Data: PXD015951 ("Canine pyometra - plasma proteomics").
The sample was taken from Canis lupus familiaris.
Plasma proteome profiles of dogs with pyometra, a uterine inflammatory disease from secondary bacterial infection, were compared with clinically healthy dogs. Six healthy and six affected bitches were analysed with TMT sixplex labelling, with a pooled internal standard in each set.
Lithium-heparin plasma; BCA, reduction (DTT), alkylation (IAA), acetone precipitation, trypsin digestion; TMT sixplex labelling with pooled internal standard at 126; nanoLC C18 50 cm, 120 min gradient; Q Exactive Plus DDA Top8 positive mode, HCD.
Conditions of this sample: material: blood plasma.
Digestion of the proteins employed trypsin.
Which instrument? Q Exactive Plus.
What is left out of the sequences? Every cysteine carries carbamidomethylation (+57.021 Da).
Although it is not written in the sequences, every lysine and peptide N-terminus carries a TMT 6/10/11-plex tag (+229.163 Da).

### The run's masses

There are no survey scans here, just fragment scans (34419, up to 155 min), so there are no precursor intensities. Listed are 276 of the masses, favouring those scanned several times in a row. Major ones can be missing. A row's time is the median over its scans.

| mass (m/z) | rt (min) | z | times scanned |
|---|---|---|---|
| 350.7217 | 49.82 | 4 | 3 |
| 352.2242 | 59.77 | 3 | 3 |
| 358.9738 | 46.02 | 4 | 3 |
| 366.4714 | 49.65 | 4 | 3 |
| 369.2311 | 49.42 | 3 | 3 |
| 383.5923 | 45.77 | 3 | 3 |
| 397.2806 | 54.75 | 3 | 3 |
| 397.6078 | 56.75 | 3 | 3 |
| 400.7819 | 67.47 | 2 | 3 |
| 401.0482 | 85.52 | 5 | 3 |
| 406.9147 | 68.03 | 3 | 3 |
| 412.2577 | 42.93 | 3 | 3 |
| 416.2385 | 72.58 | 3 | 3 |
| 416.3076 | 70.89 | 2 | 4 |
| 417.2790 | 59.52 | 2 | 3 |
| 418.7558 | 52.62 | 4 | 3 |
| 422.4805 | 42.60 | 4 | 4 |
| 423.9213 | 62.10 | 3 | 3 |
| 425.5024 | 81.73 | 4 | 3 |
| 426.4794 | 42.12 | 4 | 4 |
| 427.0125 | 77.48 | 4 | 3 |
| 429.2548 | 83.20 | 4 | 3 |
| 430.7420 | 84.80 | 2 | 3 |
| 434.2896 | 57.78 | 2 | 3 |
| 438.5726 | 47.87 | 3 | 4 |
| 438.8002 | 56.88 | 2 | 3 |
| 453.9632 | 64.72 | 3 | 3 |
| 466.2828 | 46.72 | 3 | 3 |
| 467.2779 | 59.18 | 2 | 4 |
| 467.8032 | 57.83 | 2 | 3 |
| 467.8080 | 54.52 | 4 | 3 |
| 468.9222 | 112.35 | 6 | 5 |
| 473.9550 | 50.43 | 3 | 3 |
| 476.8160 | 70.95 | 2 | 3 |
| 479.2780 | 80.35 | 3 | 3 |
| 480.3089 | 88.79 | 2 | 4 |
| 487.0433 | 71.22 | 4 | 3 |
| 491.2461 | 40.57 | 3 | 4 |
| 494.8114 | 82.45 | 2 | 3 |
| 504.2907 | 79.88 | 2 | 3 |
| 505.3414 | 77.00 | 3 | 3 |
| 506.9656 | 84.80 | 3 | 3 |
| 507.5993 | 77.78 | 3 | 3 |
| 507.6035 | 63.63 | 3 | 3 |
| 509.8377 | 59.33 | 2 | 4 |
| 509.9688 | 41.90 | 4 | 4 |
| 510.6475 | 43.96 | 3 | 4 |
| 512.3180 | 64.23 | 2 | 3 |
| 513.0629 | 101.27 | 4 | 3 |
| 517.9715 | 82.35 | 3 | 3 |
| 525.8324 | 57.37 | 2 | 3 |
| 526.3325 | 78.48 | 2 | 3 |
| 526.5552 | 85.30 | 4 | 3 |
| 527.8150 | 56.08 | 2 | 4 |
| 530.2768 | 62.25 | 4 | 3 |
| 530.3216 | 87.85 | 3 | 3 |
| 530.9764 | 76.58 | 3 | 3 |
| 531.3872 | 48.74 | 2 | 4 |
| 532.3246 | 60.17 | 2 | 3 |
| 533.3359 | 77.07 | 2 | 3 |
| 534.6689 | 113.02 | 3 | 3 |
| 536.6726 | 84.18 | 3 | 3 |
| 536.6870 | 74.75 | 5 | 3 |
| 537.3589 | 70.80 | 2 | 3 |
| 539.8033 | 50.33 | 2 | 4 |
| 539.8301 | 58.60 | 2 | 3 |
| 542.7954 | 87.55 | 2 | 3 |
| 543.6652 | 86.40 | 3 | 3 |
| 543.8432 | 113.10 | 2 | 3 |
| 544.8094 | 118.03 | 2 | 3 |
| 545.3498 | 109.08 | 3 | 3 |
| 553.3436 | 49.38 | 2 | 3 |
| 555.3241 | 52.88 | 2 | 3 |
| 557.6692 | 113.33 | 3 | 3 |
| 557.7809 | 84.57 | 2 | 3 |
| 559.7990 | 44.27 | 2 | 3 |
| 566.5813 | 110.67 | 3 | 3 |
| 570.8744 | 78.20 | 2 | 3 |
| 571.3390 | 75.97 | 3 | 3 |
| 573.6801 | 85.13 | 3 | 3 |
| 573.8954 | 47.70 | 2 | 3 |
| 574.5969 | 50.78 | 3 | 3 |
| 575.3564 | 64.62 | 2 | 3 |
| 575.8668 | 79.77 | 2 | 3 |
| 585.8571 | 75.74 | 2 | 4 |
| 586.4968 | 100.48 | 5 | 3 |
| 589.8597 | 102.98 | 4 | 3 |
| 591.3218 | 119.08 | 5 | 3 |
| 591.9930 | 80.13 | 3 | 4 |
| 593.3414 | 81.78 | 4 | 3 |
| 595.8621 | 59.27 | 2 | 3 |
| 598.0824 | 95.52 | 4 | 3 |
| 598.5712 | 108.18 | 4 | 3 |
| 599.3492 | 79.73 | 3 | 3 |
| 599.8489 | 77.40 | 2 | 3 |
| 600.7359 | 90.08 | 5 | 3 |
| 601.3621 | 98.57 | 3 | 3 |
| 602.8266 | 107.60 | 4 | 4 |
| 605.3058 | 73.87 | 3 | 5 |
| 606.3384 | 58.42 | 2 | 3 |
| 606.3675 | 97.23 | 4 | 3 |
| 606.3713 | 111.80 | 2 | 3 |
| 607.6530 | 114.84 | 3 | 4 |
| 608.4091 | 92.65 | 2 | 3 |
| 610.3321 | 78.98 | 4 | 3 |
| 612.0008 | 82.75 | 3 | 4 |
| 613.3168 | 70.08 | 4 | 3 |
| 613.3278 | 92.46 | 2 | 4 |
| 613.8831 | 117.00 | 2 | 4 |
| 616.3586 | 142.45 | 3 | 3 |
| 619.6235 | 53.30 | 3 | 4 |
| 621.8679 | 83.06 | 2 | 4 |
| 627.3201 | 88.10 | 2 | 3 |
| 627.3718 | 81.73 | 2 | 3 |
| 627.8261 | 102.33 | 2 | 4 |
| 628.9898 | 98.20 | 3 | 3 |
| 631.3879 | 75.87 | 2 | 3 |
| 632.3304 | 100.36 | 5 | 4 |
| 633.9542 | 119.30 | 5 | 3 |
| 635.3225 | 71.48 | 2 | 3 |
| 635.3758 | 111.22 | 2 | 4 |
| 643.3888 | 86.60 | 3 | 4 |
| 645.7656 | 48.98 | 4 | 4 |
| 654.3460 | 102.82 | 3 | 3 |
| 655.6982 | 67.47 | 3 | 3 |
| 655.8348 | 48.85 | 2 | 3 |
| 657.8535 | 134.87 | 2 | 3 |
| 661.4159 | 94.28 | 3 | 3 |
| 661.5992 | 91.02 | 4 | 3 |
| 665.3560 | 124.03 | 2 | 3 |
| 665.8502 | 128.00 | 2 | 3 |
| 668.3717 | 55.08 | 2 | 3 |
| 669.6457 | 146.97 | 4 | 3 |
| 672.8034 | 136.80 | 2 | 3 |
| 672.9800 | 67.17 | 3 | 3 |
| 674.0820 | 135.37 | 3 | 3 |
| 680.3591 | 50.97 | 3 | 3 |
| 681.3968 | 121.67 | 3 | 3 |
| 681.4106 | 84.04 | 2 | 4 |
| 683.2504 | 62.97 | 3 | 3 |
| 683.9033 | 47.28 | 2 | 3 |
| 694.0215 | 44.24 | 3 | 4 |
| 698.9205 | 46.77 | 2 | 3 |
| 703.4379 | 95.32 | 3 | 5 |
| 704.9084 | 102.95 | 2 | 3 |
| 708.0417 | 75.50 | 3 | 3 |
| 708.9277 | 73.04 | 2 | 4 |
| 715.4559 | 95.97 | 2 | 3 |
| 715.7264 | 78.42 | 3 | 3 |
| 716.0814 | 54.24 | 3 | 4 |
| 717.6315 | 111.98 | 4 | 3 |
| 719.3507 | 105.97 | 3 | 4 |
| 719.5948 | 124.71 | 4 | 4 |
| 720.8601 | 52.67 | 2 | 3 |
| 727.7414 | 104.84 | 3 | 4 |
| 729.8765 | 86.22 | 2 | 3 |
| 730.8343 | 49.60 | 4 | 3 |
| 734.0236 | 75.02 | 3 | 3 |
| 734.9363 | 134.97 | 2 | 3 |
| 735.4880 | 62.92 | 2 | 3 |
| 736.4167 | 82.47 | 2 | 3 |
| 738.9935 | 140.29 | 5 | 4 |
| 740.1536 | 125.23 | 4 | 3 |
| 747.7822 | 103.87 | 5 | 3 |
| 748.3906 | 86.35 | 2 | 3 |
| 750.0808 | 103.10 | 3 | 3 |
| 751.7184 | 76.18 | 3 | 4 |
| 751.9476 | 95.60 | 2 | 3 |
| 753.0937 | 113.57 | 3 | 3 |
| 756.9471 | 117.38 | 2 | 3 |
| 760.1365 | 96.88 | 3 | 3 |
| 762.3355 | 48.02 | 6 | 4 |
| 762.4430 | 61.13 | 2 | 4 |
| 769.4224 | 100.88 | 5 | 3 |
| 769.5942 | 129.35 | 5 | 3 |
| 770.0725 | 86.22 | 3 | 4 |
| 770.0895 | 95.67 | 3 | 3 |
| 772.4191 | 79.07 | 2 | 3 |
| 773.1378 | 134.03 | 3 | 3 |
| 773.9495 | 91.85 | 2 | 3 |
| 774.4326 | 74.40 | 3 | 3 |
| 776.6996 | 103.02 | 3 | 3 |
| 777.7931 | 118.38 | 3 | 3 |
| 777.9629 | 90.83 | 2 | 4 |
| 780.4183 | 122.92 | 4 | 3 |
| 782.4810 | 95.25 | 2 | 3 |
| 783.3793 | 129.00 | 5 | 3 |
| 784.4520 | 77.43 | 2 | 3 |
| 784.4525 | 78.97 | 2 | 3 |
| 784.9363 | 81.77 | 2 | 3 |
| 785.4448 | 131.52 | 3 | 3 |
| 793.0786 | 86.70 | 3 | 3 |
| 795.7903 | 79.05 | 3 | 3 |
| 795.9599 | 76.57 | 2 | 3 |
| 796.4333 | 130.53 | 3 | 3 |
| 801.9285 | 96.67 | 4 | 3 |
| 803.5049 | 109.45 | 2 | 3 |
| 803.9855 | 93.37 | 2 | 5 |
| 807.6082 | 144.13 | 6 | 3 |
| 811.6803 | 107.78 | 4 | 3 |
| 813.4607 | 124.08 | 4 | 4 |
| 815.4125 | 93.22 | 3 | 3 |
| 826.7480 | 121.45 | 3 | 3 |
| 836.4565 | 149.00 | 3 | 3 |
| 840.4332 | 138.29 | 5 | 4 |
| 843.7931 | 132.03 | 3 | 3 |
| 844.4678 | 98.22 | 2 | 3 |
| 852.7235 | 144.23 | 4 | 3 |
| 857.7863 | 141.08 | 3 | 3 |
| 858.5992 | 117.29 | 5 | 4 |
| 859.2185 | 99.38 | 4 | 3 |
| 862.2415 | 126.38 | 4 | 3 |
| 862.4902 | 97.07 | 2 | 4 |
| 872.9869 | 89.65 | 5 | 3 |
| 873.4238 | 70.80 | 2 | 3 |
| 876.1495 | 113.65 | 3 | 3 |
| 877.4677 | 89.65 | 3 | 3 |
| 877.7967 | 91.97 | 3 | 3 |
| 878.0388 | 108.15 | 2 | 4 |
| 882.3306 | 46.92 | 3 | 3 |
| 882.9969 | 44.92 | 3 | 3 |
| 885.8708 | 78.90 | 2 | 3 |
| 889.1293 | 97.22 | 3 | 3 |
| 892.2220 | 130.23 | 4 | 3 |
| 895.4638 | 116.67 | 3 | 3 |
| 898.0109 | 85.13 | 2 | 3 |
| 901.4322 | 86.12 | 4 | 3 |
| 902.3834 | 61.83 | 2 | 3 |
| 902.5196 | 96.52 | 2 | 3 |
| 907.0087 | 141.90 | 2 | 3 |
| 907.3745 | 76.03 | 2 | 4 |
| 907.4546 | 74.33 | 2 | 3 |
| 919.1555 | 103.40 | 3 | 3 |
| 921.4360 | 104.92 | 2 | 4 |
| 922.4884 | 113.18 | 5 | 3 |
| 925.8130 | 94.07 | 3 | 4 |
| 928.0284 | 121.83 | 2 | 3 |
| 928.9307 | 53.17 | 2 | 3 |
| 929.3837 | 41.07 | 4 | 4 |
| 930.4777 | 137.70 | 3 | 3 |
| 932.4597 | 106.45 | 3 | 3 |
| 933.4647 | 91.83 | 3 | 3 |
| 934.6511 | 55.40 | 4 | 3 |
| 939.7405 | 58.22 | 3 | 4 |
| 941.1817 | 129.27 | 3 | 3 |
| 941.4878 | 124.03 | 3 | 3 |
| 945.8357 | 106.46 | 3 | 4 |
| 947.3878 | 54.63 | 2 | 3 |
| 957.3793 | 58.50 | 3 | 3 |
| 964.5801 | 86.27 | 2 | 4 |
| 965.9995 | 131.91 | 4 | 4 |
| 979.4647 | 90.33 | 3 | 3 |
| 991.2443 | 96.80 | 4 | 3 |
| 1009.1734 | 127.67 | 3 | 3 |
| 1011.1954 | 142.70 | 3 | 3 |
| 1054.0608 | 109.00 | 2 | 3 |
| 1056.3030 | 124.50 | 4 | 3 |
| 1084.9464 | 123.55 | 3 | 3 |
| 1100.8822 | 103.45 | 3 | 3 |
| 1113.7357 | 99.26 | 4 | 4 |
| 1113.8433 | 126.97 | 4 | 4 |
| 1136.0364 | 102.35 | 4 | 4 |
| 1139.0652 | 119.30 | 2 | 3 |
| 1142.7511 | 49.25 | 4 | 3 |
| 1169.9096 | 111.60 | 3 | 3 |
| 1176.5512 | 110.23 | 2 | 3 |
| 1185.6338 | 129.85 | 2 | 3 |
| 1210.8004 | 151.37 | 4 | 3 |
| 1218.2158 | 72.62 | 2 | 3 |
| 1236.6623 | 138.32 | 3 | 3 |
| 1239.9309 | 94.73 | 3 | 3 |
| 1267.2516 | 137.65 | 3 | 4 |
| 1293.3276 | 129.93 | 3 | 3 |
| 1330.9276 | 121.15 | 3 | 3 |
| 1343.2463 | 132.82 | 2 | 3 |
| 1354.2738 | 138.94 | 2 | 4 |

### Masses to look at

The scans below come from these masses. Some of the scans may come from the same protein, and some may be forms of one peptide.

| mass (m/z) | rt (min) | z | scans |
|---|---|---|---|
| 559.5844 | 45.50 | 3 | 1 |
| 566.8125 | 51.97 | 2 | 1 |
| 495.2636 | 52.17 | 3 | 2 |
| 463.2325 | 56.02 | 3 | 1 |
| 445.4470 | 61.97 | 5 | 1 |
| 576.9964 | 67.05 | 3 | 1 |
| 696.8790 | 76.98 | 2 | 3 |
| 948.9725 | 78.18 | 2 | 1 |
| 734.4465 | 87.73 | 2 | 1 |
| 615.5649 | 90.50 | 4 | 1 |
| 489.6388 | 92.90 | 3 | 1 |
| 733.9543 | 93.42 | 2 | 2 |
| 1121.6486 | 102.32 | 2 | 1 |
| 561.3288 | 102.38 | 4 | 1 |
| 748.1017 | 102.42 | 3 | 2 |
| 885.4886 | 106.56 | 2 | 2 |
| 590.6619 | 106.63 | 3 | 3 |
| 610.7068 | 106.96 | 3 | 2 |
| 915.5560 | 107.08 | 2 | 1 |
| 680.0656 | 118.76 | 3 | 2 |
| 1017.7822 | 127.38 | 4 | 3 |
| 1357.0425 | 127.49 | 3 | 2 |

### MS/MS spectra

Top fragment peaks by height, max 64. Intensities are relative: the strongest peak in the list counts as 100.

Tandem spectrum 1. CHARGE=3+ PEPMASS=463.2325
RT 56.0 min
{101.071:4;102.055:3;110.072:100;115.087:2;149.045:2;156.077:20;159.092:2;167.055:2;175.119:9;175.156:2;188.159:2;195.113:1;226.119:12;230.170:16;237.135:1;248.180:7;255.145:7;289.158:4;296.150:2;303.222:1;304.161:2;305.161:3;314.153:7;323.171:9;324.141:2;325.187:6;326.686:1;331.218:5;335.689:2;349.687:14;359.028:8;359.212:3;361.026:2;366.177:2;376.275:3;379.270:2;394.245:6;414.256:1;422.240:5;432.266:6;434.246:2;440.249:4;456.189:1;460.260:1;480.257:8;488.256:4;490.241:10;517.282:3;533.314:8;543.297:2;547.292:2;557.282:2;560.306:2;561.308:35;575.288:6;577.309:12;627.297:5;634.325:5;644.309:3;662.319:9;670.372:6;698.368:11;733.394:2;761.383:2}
Ion assignments:
ion	m/z
y1	175.119
y2	304.161
y3	490.241
y4	627.297
y4²⁺	314.153
b1	359.212
b2	488.256
b3	575.288
b4	662.319
b5	761.383
b3-H2O	557.282
b4-H2O	644.309
a1	331.218
a2	460.260
a3	547.292
a4	634.325
a5	733.394
Imm-E	102.055
Imm-H	110.072
Imm-W	159.092
intact tag	230.170
Rank 1: EESSVHWER
Chance of being right: 99%

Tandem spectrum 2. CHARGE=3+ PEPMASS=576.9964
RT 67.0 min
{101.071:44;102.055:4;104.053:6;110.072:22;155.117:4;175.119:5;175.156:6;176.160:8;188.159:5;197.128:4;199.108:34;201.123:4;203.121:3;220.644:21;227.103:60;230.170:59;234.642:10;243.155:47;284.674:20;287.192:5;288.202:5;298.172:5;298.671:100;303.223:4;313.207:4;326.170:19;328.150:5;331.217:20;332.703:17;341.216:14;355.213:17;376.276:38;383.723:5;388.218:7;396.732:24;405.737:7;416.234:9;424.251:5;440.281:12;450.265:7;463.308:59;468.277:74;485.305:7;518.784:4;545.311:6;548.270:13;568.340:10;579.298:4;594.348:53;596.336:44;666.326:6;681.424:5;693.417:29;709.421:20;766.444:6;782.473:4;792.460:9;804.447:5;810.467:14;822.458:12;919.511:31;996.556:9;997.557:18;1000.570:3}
Ion assignments:
ion	m/z
y1	376.276
y2	463.308
y3	594.348
y4	693.417
y5	822.458
y6	919.511
b1	331.217
b2	468.277
b2²⁺	234.642
b3	596.336
b3²⁺	298.671
b4	709.421
b4²⁺	355.213
b5	810.467
b5²⁺	405.737
b7²⁺	518.784
y5-H2O	804.447
b2-H2O	450.265
b5-H2O	792.460
b5-H2O²⁺	396.732
a1	303.223
a2	440.281
a3	568.340
a4	681.424
a5	782.473
TP internal	199.108
PE internal	227.103
PEV internal	326.170
TPE internal	328.150
Imm-Q	101.071
Imm-E	102.055
Imm-M	104.053
Imm-H	110.072
intact tag	230.170
Rank 1: THQLTPEVMSK
Chance of being right: 99%

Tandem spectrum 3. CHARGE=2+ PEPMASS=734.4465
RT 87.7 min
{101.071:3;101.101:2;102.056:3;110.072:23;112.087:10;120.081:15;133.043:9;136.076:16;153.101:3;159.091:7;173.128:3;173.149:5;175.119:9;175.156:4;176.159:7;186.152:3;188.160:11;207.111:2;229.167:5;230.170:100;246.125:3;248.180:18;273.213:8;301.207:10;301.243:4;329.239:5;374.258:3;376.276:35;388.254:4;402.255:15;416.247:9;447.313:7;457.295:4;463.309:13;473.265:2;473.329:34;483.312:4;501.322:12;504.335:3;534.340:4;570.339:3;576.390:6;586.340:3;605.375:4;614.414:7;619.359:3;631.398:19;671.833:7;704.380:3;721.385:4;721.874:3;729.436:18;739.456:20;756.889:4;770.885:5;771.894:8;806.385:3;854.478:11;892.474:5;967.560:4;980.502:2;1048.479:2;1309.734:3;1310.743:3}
Ion assignments:
ion	m/z
y1	376.276
y2	463.309
y3	576.390
y4	739.456
y5	854.478
y6	967.560
b1	301.207
b2	402.255
b3	501.322
b4	614.414
b5	729.436
b3-H2O	483.312
a1	273.213
a2	374.258
a3	473.329
Imm-Y	136.076
intact tag	230.170
Rank 1: ATVLN(deam)YLSK
Chance of being right: 99%

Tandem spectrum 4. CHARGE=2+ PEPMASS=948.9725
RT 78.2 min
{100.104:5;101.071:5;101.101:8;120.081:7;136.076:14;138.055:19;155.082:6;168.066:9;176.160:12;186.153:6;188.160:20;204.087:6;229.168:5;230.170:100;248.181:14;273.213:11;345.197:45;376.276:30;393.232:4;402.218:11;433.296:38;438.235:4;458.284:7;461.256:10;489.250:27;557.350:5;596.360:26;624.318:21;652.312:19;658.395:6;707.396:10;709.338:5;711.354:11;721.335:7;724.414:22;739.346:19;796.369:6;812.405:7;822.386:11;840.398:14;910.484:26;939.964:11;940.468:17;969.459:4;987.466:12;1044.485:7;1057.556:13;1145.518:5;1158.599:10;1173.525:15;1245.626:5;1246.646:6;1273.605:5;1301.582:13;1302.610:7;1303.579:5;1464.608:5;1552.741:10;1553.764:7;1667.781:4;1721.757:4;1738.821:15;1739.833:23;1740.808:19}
Ion assignments:
ion	m/z
y1	376.276
y2	433.296
y3	596.360
y4	724.414
y6	910.484
y7	1057.556
y8	1158.599
y9	1245.626
y12	1552.741
b1	345.197
b2	402.218
b3	489.250
b4	652.312
b5	739.346
b6	840.398
b7	987.466
b8	1044.485
b9	1173.525
b10	1301.582
y4-NH3	707.396
b5-H2O	721.335
b6-H2O	822.386
b7-H2O	969.459
a3	461.256
a4	624.318
a5	711.354
precursor-H2O²⁺	939.964
precursor-NH3²⁺	940.468
Imm-Q	101.071
Imm-F	120.081
Imm-Y	136.076
intact tag	230.170
Rank 1: DGSYSTFGEQYGK
Chance of being right: 99%

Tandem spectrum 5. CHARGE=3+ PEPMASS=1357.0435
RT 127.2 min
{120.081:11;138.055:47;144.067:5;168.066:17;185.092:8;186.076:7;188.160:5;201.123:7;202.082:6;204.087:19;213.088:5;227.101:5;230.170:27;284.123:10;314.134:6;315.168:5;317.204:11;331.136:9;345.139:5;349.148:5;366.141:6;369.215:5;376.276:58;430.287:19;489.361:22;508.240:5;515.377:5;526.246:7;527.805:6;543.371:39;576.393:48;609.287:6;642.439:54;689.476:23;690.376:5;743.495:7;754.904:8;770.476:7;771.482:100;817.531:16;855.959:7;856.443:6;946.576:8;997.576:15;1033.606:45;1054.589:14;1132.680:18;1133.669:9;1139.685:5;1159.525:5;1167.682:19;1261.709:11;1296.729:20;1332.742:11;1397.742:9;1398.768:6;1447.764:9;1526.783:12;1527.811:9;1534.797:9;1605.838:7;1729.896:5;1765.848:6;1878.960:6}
Ion assignments:
ion	m/z
y1	376.276
y2	489.361
y3	576.393
y4	689.476
y5	817.531
y6	946.576
y7	1033.606
y8	1132.680
y9	1261.709
y10	1332.742
y11	1447.764
y12	1534.797
y13	1605.838
y15	1878.960
b1	317.204
b2	430.287
b3	543.371
b4	642.439
b5	771.482
b7	997.576
b8	1054.589
b9	1167.682
b10	1296.729
a3	515.377
a9	1139.685
SL internal	201.123
NS internal	202.082
EP internal	227.101
PEG internal	284.123
NSL internal	315.168
SEQ internal	345.139
FNS internal	349.148
PEGLE internal	526.246
Imm-F	120.081
intact tag	230.170
Rank 1: SLLVEPEGLETETTFNSLLCASDAEVSEQLSLK with an M+1 precursor
Chance of being right: 95%

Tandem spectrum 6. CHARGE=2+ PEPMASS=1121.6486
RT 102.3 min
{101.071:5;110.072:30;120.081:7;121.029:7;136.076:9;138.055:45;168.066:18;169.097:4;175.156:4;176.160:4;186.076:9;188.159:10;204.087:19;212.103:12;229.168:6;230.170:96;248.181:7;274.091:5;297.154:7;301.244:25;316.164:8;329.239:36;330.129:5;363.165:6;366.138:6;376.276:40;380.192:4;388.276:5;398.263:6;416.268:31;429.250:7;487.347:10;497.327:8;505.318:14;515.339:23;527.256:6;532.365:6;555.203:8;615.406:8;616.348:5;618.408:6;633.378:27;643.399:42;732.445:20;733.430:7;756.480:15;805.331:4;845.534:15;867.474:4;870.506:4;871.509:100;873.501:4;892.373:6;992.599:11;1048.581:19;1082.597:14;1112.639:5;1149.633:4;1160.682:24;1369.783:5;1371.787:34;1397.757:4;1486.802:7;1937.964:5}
Ion assignments:
ion	m/z
y1	376.276
y2	505.318
y3	633.378
y4	732.445
y5	845.534
y6	992.599
y8	1160.682
y10	1371.787
y11	1486.802
b1	329.239
b2	416.268
b3	515.339
b4	643.399
b5	756.480
b6	871.509
b8	1082.597
b11	1397.757
y3-NH3	616.348
b2-H2O	398.263
b3-H2O	497.327
a1	301.244
a2	388.276
a3	487.347
a4	615.406
precursor-H2O²⁺	1112.639
PA internal	169.097
PN internal	212.103
PAF internal	316.164
PNPA internal	380.192
PAFL internal	429.250
Imm-Q	101.071
Imm-F	120.081
intact tag	230.170
Rank 1: VSVQLDPNPAFLVQEK
Chance of being right: 99%

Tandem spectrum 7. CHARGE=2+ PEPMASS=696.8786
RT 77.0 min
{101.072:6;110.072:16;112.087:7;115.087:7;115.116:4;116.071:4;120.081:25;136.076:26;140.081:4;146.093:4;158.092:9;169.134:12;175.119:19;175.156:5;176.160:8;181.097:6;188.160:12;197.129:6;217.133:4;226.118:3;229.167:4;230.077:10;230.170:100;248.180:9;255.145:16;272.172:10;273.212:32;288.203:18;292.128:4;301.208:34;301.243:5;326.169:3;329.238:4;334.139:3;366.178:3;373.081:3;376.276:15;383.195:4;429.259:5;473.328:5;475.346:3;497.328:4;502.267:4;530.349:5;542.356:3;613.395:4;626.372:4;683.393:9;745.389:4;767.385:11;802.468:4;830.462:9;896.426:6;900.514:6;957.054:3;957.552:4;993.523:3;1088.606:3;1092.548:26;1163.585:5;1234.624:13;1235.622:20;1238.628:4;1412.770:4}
Ion assignments:
ion	m/z
y1	175.119
y2	272.172
y6	767.385
y7	896.426
y9	1092.548
b1	301.208
b3	497.328
b4	626.372
b5	683.393
b6	830.462
b7	993.523
y1-NH3	158.092
y2-NH3	255.145
a1	273.212
a6	802.468
PVE internal	326.169
EGF internal	334.139
PVEG internal	383.195
Imm-Q	101.072
Imm-R-NH3	112.087
Imm-F	120.081
Imm-Y	136.076
intact tag	230.170
Rank 1: APVEGFYQPR
Chance of being right: 99%

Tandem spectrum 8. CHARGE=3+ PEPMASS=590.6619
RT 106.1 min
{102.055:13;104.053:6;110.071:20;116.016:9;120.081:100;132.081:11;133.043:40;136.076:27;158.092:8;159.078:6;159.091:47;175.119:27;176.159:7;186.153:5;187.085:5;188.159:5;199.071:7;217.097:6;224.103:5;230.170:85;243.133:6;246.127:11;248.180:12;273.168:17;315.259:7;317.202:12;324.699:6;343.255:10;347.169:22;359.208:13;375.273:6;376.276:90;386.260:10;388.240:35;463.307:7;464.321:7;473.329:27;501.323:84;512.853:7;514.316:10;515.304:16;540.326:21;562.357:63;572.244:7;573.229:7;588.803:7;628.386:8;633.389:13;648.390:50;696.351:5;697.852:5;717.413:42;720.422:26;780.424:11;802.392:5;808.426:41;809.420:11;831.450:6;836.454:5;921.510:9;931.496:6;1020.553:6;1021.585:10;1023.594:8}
Ion assignments:
ion	m/z
y1	376.276
y2	562.357
y3	633.389
y4	720.422
b1	317.202
b2	388.240
b3	501.323
b4	648.390
b5	808.426
b6	921.510
y2-NH3²⁺	273.168
y5-H2O	831.450
a3	473.329
a5	780.424
LE internal	243.133
Imm-E	102.055
Imm-F	120.081
Imm-C(cam)	133.043
Imm-W	159.091
intact tag	230.170
Rank 1: SALFCLESAWK
Chance of being right: 99%

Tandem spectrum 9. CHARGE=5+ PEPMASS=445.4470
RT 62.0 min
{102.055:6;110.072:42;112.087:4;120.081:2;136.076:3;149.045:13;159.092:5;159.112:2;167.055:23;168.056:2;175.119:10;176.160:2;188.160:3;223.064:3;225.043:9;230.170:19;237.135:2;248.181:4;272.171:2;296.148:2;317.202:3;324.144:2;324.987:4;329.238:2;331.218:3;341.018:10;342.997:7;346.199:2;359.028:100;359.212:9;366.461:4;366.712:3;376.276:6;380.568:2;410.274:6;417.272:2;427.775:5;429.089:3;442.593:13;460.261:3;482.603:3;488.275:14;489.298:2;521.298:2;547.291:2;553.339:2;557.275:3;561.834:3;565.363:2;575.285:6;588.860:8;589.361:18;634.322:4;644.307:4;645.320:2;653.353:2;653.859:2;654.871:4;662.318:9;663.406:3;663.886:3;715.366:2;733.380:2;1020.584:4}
Compared with scan 1, the neutral mass is about 835.52 Da heavier. The peaks in common include scan 1's b1, b3, b4 and y1.
Ion assignments:
ion	m/z
y1	175.119
y2	272.171
y5²⁺	427.775
y7³⁺	380.568
y8³⁺	442.593
y9³⁺	488.275
y10³⁺	521.298
b1	359.212
b3	575.285
b4	662.318
y7-NH3²⁺	561.834
y8-NH3²⁺	654.871
b3-H2O	557.275
b4-H2O	644.307
a1	331.218
a2	460.261
a3	547.291
a4	634.322
Imm-E	102.055
Imm-H	110.072
Imm-R-NH3	112.087
Imm-W	159.092
intact tag	230.170
Rank 1: EESSVHWERPQKPR
Chance of being right: 99%

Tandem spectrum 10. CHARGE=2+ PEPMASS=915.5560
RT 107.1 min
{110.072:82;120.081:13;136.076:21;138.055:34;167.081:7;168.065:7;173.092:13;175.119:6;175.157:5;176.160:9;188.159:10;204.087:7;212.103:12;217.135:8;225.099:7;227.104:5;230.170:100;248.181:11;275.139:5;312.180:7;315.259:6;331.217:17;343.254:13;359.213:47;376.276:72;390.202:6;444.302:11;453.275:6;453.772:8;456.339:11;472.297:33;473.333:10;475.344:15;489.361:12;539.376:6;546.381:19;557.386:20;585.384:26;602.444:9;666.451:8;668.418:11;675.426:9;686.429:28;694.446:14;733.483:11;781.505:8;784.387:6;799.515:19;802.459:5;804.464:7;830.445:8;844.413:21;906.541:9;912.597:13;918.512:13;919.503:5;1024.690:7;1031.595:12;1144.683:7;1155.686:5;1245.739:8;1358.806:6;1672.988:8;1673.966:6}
Ion assignments:
ion	m/z
y1	376.276
y2	475.344
y3	546.381
y4	675.426
y5	804.464
y6	918.512
y7	1031.595
y8	1144.683
y9	1245.739
y10	1358.806
b1	359.213
b2	472.297
b3	585.384
b4	686.429
b5	799.515
b6	912.597
b8	1155.686
b4-H2O	668.418
b5-H2O	781.505
a1	331.217
a2	444.302
a3	557.386
precursor-H2O²⁺	906.541
intact tag	230.170
Rank 1: EILTLLNEEAVK
Chance of being right: 99%

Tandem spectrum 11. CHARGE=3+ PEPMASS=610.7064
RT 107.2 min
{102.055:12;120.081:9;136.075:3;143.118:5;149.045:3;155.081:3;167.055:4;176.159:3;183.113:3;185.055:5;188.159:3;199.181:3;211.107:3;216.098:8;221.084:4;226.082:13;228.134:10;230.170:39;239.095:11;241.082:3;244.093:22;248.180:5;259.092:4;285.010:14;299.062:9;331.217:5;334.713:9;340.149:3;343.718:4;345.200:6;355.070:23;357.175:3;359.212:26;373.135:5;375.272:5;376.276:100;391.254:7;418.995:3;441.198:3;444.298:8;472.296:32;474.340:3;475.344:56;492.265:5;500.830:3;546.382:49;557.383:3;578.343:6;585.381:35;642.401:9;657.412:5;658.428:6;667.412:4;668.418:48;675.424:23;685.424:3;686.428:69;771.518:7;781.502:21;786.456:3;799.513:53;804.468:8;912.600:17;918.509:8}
Same neutral mass as scan 10, in a different charge state and at about the same time. Recurring here: scan 10's b5, b6, y1, y2, y3, y4, y5 and y6.
Ion assignments:
ion	m/z
y1	376.276
y2	475.344
y3	546.382
y4	675.424
y5	804.468
y6	918.509
b1	359.212
b2	472.296
b3	585.381
b4	686.428
b5	799.513
b6	912.600
y4-H2O	657.412
y5-H2O	786.456
b4-H2O	668.418
b5-H2O	781.502
a1	331.217
a2	444.298
a3	557.383
a5	771.518
NE-CO internal	216.098
NE-H2O internal	226.082
LN internal	228.134
EE-H2O internal	241.082
NE internal	244.093
EE internal	259.092
LNE internal	357.175
NEE internal	373.135
Imm-E	102.055
intact tag	230.170
Rank 1: EILTLLNEEAVK
Chance of being right: 99%

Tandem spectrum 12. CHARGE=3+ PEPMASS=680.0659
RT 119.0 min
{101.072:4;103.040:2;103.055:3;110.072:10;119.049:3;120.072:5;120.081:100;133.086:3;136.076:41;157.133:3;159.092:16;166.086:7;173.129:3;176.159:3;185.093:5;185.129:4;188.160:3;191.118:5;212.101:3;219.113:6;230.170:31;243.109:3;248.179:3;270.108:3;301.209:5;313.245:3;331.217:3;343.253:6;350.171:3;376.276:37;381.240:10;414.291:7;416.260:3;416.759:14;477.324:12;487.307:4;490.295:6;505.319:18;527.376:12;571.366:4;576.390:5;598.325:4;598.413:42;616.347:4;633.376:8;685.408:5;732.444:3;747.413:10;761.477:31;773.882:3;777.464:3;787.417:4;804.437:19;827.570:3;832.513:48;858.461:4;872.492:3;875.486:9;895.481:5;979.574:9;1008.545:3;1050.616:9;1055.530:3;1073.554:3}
Ion assignments:
ion	m/z
y1	376.276
y2	505.319
y3	633.376
y4	747.413
y5	804.437
y6	875.486
b1	301.209
b2	414.291
b3	527.376
b4	598.413
b5	761.477
b6	832.513
b7	979.574
b8	1050.616
y2-H2O	487.307
y3-NH3	616.347
y5-NH3	787.417
y6-NH3	858.461
LA-CO internal	157.133
LA internal	185.129
AF-CO internal	191.118
AF internal	219.113
NQ internal	243.109
Imm-Q	101.072
Imm-F	120.081
Imm-Y	136.076
intact tag	230.170
Rank 1: ALLAYAFALAGNQEK
Chance of being right: 99%

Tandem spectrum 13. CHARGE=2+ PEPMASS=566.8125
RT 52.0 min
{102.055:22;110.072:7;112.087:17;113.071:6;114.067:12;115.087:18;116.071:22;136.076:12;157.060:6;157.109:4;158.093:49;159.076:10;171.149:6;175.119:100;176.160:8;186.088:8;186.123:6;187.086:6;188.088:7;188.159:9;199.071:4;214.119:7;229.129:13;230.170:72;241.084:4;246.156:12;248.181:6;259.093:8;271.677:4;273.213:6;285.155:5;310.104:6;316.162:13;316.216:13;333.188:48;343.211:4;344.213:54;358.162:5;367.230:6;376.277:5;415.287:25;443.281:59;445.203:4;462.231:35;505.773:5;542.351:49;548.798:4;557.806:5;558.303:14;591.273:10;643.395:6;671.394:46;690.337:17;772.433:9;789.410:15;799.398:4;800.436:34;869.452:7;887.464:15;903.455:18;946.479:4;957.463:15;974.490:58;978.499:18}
Ion assignments:
ion	m/z
y1	175.119
y2	246.156
y3	333.188
y4	462.231
y5	591.273
y6	690.337
y7	789.410
b1	344.213
b2	443.281
b3	542.351
b4	671.394
b5	800.436
b6	887.464
y1-H2O	157.109
y1-NH3	158.093
y2-NH3	229.129
y3-NH3	316.162
y4-NH3	445.203
b6-H2O	869.452
a1	316.216
a2	415.287
a4	643.395
precursor-H2O²⁺	557.806
precursor-NH3²⁺	558.303
SA internal	159.076
EE-H2O internal	241.084
EE internal	259.093
VEE internal	358.162
Imm-E	102.055
Imm-R-NH3	112.087
intact tag	230.170
Rank 1: NVVEESAR
Chance of being right: 99%

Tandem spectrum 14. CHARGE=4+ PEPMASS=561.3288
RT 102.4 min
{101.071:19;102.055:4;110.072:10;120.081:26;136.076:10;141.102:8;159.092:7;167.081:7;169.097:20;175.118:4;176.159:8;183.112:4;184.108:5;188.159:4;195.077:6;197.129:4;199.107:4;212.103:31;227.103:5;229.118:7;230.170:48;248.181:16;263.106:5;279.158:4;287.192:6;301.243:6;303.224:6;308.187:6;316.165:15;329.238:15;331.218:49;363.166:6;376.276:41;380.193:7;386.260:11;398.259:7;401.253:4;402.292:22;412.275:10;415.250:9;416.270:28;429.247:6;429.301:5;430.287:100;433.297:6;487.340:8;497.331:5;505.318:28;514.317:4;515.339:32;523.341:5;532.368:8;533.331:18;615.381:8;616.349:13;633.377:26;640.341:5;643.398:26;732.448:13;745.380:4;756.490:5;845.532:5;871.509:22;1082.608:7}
The same neutral mass as scan 6, at another charge and at about the same time. Recurring here: scan 6's b4, b6, b8, y1, y2, y3, y4 and y5.
Ion assignments:
ion	m/z
y1	376.276
y2	505.318
y3	633.377
y4	732.448
y5	845.532
b1	329.238
b2	416.270
b3	515.339
b4	643.398
b6	871.509
b8	1082.608
y3-NH3	616.349
y3-H2O²⁺	308.187
b2-H2O	398.259
b3-H2O	497.331
a1	301.243
a3	487.340
PAF internal	316.165
PNPA internal	380.193
PAFL internal	429.247
PNPAFL internal	640.341
Imm-Q	101.071
Imm-E	102.055
Imm-F	120.081
intact tag	230.170
Rank 1: VSVQLDPNPAFLVQEK
Chance of being right: 99%

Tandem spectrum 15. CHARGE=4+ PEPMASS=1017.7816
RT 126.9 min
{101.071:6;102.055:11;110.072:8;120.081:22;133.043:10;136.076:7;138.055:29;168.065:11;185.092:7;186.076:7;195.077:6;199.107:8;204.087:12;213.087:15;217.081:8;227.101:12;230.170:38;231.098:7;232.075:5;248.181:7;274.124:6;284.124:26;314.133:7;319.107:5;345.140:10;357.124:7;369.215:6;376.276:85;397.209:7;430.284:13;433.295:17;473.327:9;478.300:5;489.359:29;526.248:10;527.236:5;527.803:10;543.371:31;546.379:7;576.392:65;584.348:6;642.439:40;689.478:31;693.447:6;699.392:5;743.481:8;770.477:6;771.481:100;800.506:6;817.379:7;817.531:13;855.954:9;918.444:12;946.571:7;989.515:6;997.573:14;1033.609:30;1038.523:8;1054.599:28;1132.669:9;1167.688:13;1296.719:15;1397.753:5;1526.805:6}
Ion assignments:
ion	m/z
y1	376.276
y2	489.359
y3	576.392
y4	689.478
y5	817.531
y6	946.571
y7	1033.609
y8	1132.669
b2	430.284
b3	543.371
b4	642.439
b5	771.481
b7	997.573
b8	1054.599
b9	1167.688
b10	1296.719
b11	1397.753
b12	1526.805
y5-NH3	800.506
a5	743.481
EP-CO internal	199.107
ET-H2O internal	213.087
SE internal	217.081
EP internal	227.101
ET internal	231.098
CA internal	232.075
LC internal	274.124
PEG internal	284.124
CAS internal	319.107
SEQ internal	345.140
PEGL internal	397.209
PEGLE internal	526.248
Imm-Q	101.071
Imm-E	102.055
Imm-F	120.081
Imm-C(cam)	133.043
intact tag	230.170
Rank 1: SLLVEPEGLETETTFNSLLCASDAEVSEQLSLK
Chance of being right: 99%

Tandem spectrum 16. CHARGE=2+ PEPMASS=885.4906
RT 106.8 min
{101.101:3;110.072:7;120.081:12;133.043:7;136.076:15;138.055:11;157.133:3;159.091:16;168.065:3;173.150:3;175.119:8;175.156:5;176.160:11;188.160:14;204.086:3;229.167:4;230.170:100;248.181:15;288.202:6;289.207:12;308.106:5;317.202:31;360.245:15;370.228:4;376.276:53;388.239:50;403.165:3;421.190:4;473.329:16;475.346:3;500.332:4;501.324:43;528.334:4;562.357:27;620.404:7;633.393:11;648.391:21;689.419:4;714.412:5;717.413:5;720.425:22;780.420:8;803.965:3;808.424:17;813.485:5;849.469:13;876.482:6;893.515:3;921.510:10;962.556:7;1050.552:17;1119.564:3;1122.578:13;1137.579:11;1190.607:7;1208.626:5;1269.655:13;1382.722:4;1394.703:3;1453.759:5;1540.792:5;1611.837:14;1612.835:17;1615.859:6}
The same neutral mass as scan 8, in a different charge state. The peaks in common include scan 8's b3, b4, b5, b6, y1, y2, y3 and y4.
Ion assignments:
ion	m/z
y1	376.276
y2	562.357
y3	633.393
y4	720.425
y5	849.469
y6	962.556
y7	1122.578
y8	1269.655
y9	1382.722
y10	1453.759
b1	317.202
b2	388.239
b3	501.324
b4	648.391
b5	808.424
b6	921.510
b7	1050.552
b8	1137.579
b9	1208.626
b10	1394.703
b2-H2O	370.228
b8-H2O	1119.564
b9-H2O	1190.607
a1	289.207
a2	360.245
a3	473.329
a6	893.515
precursor-H2O²⁺	876.482
FC internal	308.106
CLE internal	403.165
LFC internal	421.190
Imm-F	120.081
Imm-C(cam)	133.043
Imm-W	159.091
intact tag	230.170
Rank 1: SALFCLESAWK
Chance of being right: 99%

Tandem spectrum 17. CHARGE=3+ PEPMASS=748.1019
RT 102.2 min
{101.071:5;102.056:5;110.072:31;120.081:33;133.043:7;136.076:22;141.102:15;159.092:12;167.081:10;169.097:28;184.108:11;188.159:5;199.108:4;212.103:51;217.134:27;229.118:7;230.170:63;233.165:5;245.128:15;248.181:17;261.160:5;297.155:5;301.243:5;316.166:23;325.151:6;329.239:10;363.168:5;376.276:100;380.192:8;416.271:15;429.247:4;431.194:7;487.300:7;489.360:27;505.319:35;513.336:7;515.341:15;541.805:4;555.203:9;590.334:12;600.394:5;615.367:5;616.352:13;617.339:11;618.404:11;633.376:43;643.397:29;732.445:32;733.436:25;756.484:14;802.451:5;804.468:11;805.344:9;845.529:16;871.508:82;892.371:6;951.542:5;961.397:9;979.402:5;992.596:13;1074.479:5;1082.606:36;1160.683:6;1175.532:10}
The same neutral mass as scan 6, in a different charge state and at about the same time. Shared peaks include that scan's b8, y1, y2, y3, y4, y5, y6 and y8.
Ion assignments:
ion	m/z
y1	376.276
y2	505.319
y3	633.376
y4	732.445
y5	845.529
y6	992.596
y8	1160.683
b1	329.239
b2	416.271
b3	515.341
b4	643.397
b5	756.484
b6	871.508
b8	1082.606
y3-H2O	615.367
y3-NH3	616.352
b7-NH3	951.542
a1	301.243
PA-CO internal	141.102
PA internal	169.097
PN-CO internal	184.108
PN internal	212.103
LD internal	229.118
FL-CO internal	233.165
FL internal	261.160
PAF internal	316.166
PNPA internal	380.192
PAFL internal	429.247
Imm-Q	101.071
Imm-E	102.056
Imm-F	120.081
intact tag	230.170
Rank 1: VSVQLDPNPAFLVQEK
Chance of being right: 99%

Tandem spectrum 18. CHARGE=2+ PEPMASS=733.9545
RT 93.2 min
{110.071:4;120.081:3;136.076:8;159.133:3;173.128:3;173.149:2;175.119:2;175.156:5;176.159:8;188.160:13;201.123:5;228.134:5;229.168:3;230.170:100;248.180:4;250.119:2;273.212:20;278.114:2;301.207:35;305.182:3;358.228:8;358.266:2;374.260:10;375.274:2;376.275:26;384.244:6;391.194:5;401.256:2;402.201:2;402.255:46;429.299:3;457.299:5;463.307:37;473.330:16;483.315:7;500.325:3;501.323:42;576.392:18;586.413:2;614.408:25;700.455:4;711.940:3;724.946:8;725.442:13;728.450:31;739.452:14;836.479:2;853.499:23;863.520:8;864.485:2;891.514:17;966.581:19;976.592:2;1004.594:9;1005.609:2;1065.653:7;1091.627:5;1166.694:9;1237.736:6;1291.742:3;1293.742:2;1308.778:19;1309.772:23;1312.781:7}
Relative to scan 3, the neutral mass is about 0.98 Da lighter. The peaks in common include scan 3's b1, b2, b3, b4, y1, y2, y3 and y4. Shifted by that mass: scan 3's b5 to 728.450, y5 to 853.499, y6 to 966.581.
Ion assignments:
ion	m/z
y1	376.275
y2	463.307
y3	576.392
y4	739.452
y5	853.499
y6	966.581
y7	1065.653
y8	1166.694
b1	301.207
b2	402.255
b3	501.323
b4	614.408
b5	728.450
b6	891.514
b7	1004.594
b8	1091.627
y1-H2O	358.266
b2-H2O	384.244
b3-H2O	483.315
a1	273.212
a2	374.260
a3	473.330
a4	586.413
a5	700.455
a6	863.520
precursor-H2O²⁺	724.946
precursor-NH3²⁺	725.442
TV-CO internal	173.128
TV internal	201.123
LN internal	228.134
NY-CO internal	250.119
NY internal	278.114
LNY internal	391.194
Imm-Y	136.076
intact tag	230.170
Rank 1: ATVLNYLSK
Chance of being right: 99%

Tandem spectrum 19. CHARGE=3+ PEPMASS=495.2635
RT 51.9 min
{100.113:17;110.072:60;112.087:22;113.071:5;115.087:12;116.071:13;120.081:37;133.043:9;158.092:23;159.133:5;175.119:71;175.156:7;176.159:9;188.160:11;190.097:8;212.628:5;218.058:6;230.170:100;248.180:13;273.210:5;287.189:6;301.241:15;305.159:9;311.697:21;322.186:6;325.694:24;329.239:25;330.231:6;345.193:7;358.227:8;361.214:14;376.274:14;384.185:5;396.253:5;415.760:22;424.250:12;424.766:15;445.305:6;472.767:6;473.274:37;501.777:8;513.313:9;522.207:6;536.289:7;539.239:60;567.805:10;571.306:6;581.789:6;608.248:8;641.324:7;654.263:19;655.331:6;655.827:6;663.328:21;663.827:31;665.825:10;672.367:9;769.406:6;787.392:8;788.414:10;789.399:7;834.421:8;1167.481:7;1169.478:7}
Ion assignments:
ion	m/z
y1	175.119
y2	322.186
y4	539.239
y5	654.263
b1	358.227
b3²⁺	415.760
b4²⁺	473.274
b5²⁺	501.777
b6²⁺	581.789
b7²⁺	655.331
y1-NH3	158.092
y2-NH3	305.159
y4-NH3	522.207
a1	330.231
Imm-R-NH3	112.087
Imm-F	120.081
Imm-C(cam)	133.043
intact tag	230.170
b7²⁺ isotope	655.827
Rank 1: QKDN(deam)GCFR
Chance of being right: 99%

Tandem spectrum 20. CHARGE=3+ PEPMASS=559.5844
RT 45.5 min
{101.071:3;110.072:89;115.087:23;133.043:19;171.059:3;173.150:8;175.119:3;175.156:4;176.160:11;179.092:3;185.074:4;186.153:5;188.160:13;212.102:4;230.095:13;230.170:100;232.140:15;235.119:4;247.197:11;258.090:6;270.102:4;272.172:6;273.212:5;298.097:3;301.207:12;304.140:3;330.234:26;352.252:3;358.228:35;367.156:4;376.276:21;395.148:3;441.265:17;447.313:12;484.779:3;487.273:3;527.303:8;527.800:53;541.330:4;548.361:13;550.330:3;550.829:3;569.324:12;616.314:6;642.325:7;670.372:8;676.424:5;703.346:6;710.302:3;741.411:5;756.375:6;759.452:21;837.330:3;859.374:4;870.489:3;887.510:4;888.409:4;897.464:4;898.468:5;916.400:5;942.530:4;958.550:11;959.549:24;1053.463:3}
Ion assignments:
ion	m/z
y1	175.119
y2	232.140
y7	837.330
b2	487.273
b3	616.314
b4	703.346
Imm-Q	101.071
Imm-H	110.072
Imm-C(cam)	133.043
intact tag	230.170
Rank 1: EQESHCICGN(deam)GR
Chance of being right: 25%
Next best: other (confidence 75%)

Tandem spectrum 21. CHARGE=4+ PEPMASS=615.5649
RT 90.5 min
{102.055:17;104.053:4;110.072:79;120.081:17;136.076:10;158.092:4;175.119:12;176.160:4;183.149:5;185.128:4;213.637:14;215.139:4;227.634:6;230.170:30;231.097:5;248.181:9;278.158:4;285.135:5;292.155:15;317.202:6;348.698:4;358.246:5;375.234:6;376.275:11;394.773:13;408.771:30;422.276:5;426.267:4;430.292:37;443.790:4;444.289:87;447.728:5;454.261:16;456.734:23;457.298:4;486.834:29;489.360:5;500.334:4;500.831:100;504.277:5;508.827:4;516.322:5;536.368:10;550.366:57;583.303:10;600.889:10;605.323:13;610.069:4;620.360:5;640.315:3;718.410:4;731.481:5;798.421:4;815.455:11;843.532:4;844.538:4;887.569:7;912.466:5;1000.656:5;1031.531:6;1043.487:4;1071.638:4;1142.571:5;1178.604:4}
Ion assignments:
ion	m/z
y1	175.119
y3	375.234
y4	504.277
y5	605.323
y6	718.410
y7	815.455
y9	1031.531
y10	1178.604
b1	317.202
b2	454.261
b2²⁺	227.634
b3	583.303
b3²⁺	292.155
b4²⁺	348.698
b6	912.466
b6²⁺	456.734
b8	1142.571
b9²⁺	640.315
y1-NH3	158.092
b6-H2O²⁺	447.728
a2	426.267
Imm-E	102.055
Imm-M	104.053
Imm-H	110.072
Imm-F	120.081
intact tag	230.170
Rank 1: SHELTDMVHFSEPLTETVR with an M+2 precursor
Chance of being right: 99%

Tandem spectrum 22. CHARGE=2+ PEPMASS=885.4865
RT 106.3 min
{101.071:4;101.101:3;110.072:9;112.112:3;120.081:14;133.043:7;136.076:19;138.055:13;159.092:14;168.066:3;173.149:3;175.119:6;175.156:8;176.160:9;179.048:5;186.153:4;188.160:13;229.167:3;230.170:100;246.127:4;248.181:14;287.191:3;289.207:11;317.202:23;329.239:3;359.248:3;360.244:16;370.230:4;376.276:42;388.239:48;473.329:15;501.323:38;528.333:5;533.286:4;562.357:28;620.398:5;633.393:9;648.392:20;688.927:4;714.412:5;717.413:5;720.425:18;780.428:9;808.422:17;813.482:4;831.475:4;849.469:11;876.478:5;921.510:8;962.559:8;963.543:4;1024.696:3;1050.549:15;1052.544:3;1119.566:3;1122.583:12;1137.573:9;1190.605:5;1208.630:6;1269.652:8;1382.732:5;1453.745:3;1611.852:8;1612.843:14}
Same neutral mass as scan 8, at another charge and at about the same time. Recurring here: that scan's b3, b4, b5, b6, y1, y2, y3 and y4.
Ion assignments:
ion	m/z
y1	376.276
y2	562.357
y3	633.393
y4	720.425
y5	849.469
y6	962.559
y7	1122.583
y8	1269.652
y9	1382.732
b1	317.202
b2	388.239
b3	501.323
b4	648.392
b5	808.422
b6	921.510
b7	1050.549
b8	1137.573
y1-NH3	359.248
b2-H2O	370.230
b8-H2O	1119.566
b9-H2O	1190.605
a1	289.207
a2	360.244
a3	473.329
a4	620.398
a5	780.428
precursor-H2O²⁺	876.478
Imm-F	120.081
Imm-C(cam)	133.043
Imm-W	159.092
intact tag	230.170
Rank 1: SALFCLESAWK
Chance of being right: 99%

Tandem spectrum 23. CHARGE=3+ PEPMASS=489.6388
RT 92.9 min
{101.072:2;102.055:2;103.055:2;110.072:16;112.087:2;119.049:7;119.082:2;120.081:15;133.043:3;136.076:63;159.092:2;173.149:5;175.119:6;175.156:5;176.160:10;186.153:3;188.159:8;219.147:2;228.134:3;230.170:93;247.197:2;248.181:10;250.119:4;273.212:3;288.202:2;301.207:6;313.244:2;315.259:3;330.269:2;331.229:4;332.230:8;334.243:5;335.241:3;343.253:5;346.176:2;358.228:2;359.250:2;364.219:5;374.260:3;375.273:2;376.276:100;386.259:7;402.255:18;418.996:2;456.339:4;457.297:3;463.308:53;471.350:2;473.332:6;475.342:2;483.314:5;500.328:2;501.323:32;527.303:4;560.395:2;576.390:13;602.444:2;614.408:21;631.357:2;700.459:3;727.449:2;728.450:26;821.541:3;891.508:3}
Same neutral mass as scan 18, in a different charge state and at about the same time. The peaks in common include that scan's b2, b3, b4, b5, b6, y1, y2 and y3.
Ion assignments:
ion	m/z
y1	376.276
y2	463.308
y3	576.390
b1	301.207
b2	402.255
b3	501.323
b4	614.408
b5	728.450
b6	891.508
y1-NH3	359.250
b3-H2O	483.314
a1	273.212
a2	374.260
a3	473.332
a5	700.459
LN internal	228.134
Imm-Y	136.076
intact tag	230.170
Rank 1: ATVLNYLSK
Chance of being right: 99%

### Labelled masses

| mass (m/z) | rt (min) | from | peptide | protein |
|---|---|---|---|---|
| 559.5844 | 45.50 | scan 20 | EQESHCICGN(deam)GR (only a guess) | A2M, if the peptide is right |
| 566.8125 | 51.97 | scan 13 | NVVEESAR | A2M |
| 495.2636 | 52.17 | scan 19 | QKDN(deam)GCFR | A2M |
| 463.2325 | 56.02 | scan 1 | EESSVHWER | A2M |
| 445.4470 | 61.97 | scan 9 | EESSVHWERPQKPR | A2M |
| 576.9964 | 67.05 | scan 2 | THQLTPEVMSK | A2M |
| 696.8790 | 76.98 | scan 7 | APVEGFYQPR | A2M |
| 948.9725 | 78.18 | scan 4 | DGSYSTFGEQYGK | A2M |
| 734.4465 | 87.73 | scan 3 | ATVLN(deam)YLSK | A2M |
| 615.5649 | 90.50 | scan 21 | SHELTDMVHFSEPLTETVR with an M+2 precursor | A2M |
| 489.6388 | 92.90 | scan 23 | ATVLNYLSK | A2M |
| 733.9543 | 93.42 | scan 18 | ATVLNYLSK | A2M |
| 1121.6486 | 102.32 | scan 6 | VSVQLDPNPAFLVQEK | A2M |
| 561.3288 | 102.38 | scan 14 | VSVQLDPNPAFLVQEK | A2M |
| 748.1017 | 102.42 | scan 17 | VSVQLDPNPAFLVQEK | A2M |
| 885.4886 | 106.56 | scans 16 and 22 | SALFCLESAWK | A2M |
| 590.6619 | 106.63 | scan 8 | SALFCLESAWK | A2M |
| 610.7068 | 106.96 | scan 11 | EILTLLNEEAVK | A2M |
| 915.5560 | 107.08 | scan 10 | EILTLLNEEAVK | A2M |
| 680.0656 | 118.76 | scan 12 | ALLAYAFALAGNQEK | A2M |
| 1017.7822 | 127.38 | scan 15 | SLLVEPEGLETETTFNSLLCASDAEVSEQLSLK | A2M |
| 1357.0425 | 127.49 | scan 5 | SLLVEPEGLETETTFNSLLCASDAEVSEQLSLK with an M+1 precursor | A2M |

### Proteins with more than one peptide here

- Scans 1, 2, 3, 4, 5, 6, 7, 8, 9, 10, 11, 12, 13, 14, 15, 16, 17, 18, 19, 21, 22 and 23: 14 peptides of Alpha-2-macroglobulin (A2M, A0A8I3Q5H9). These scans cover residues 717-735, 815-823, 827-842, 903-935, 939-946, 994-1004, 1023-1035, 1075-1082, 1124-1134, 1149-1163 and 1166-1201 of its 1475 residues. Scan 20 may belong here too.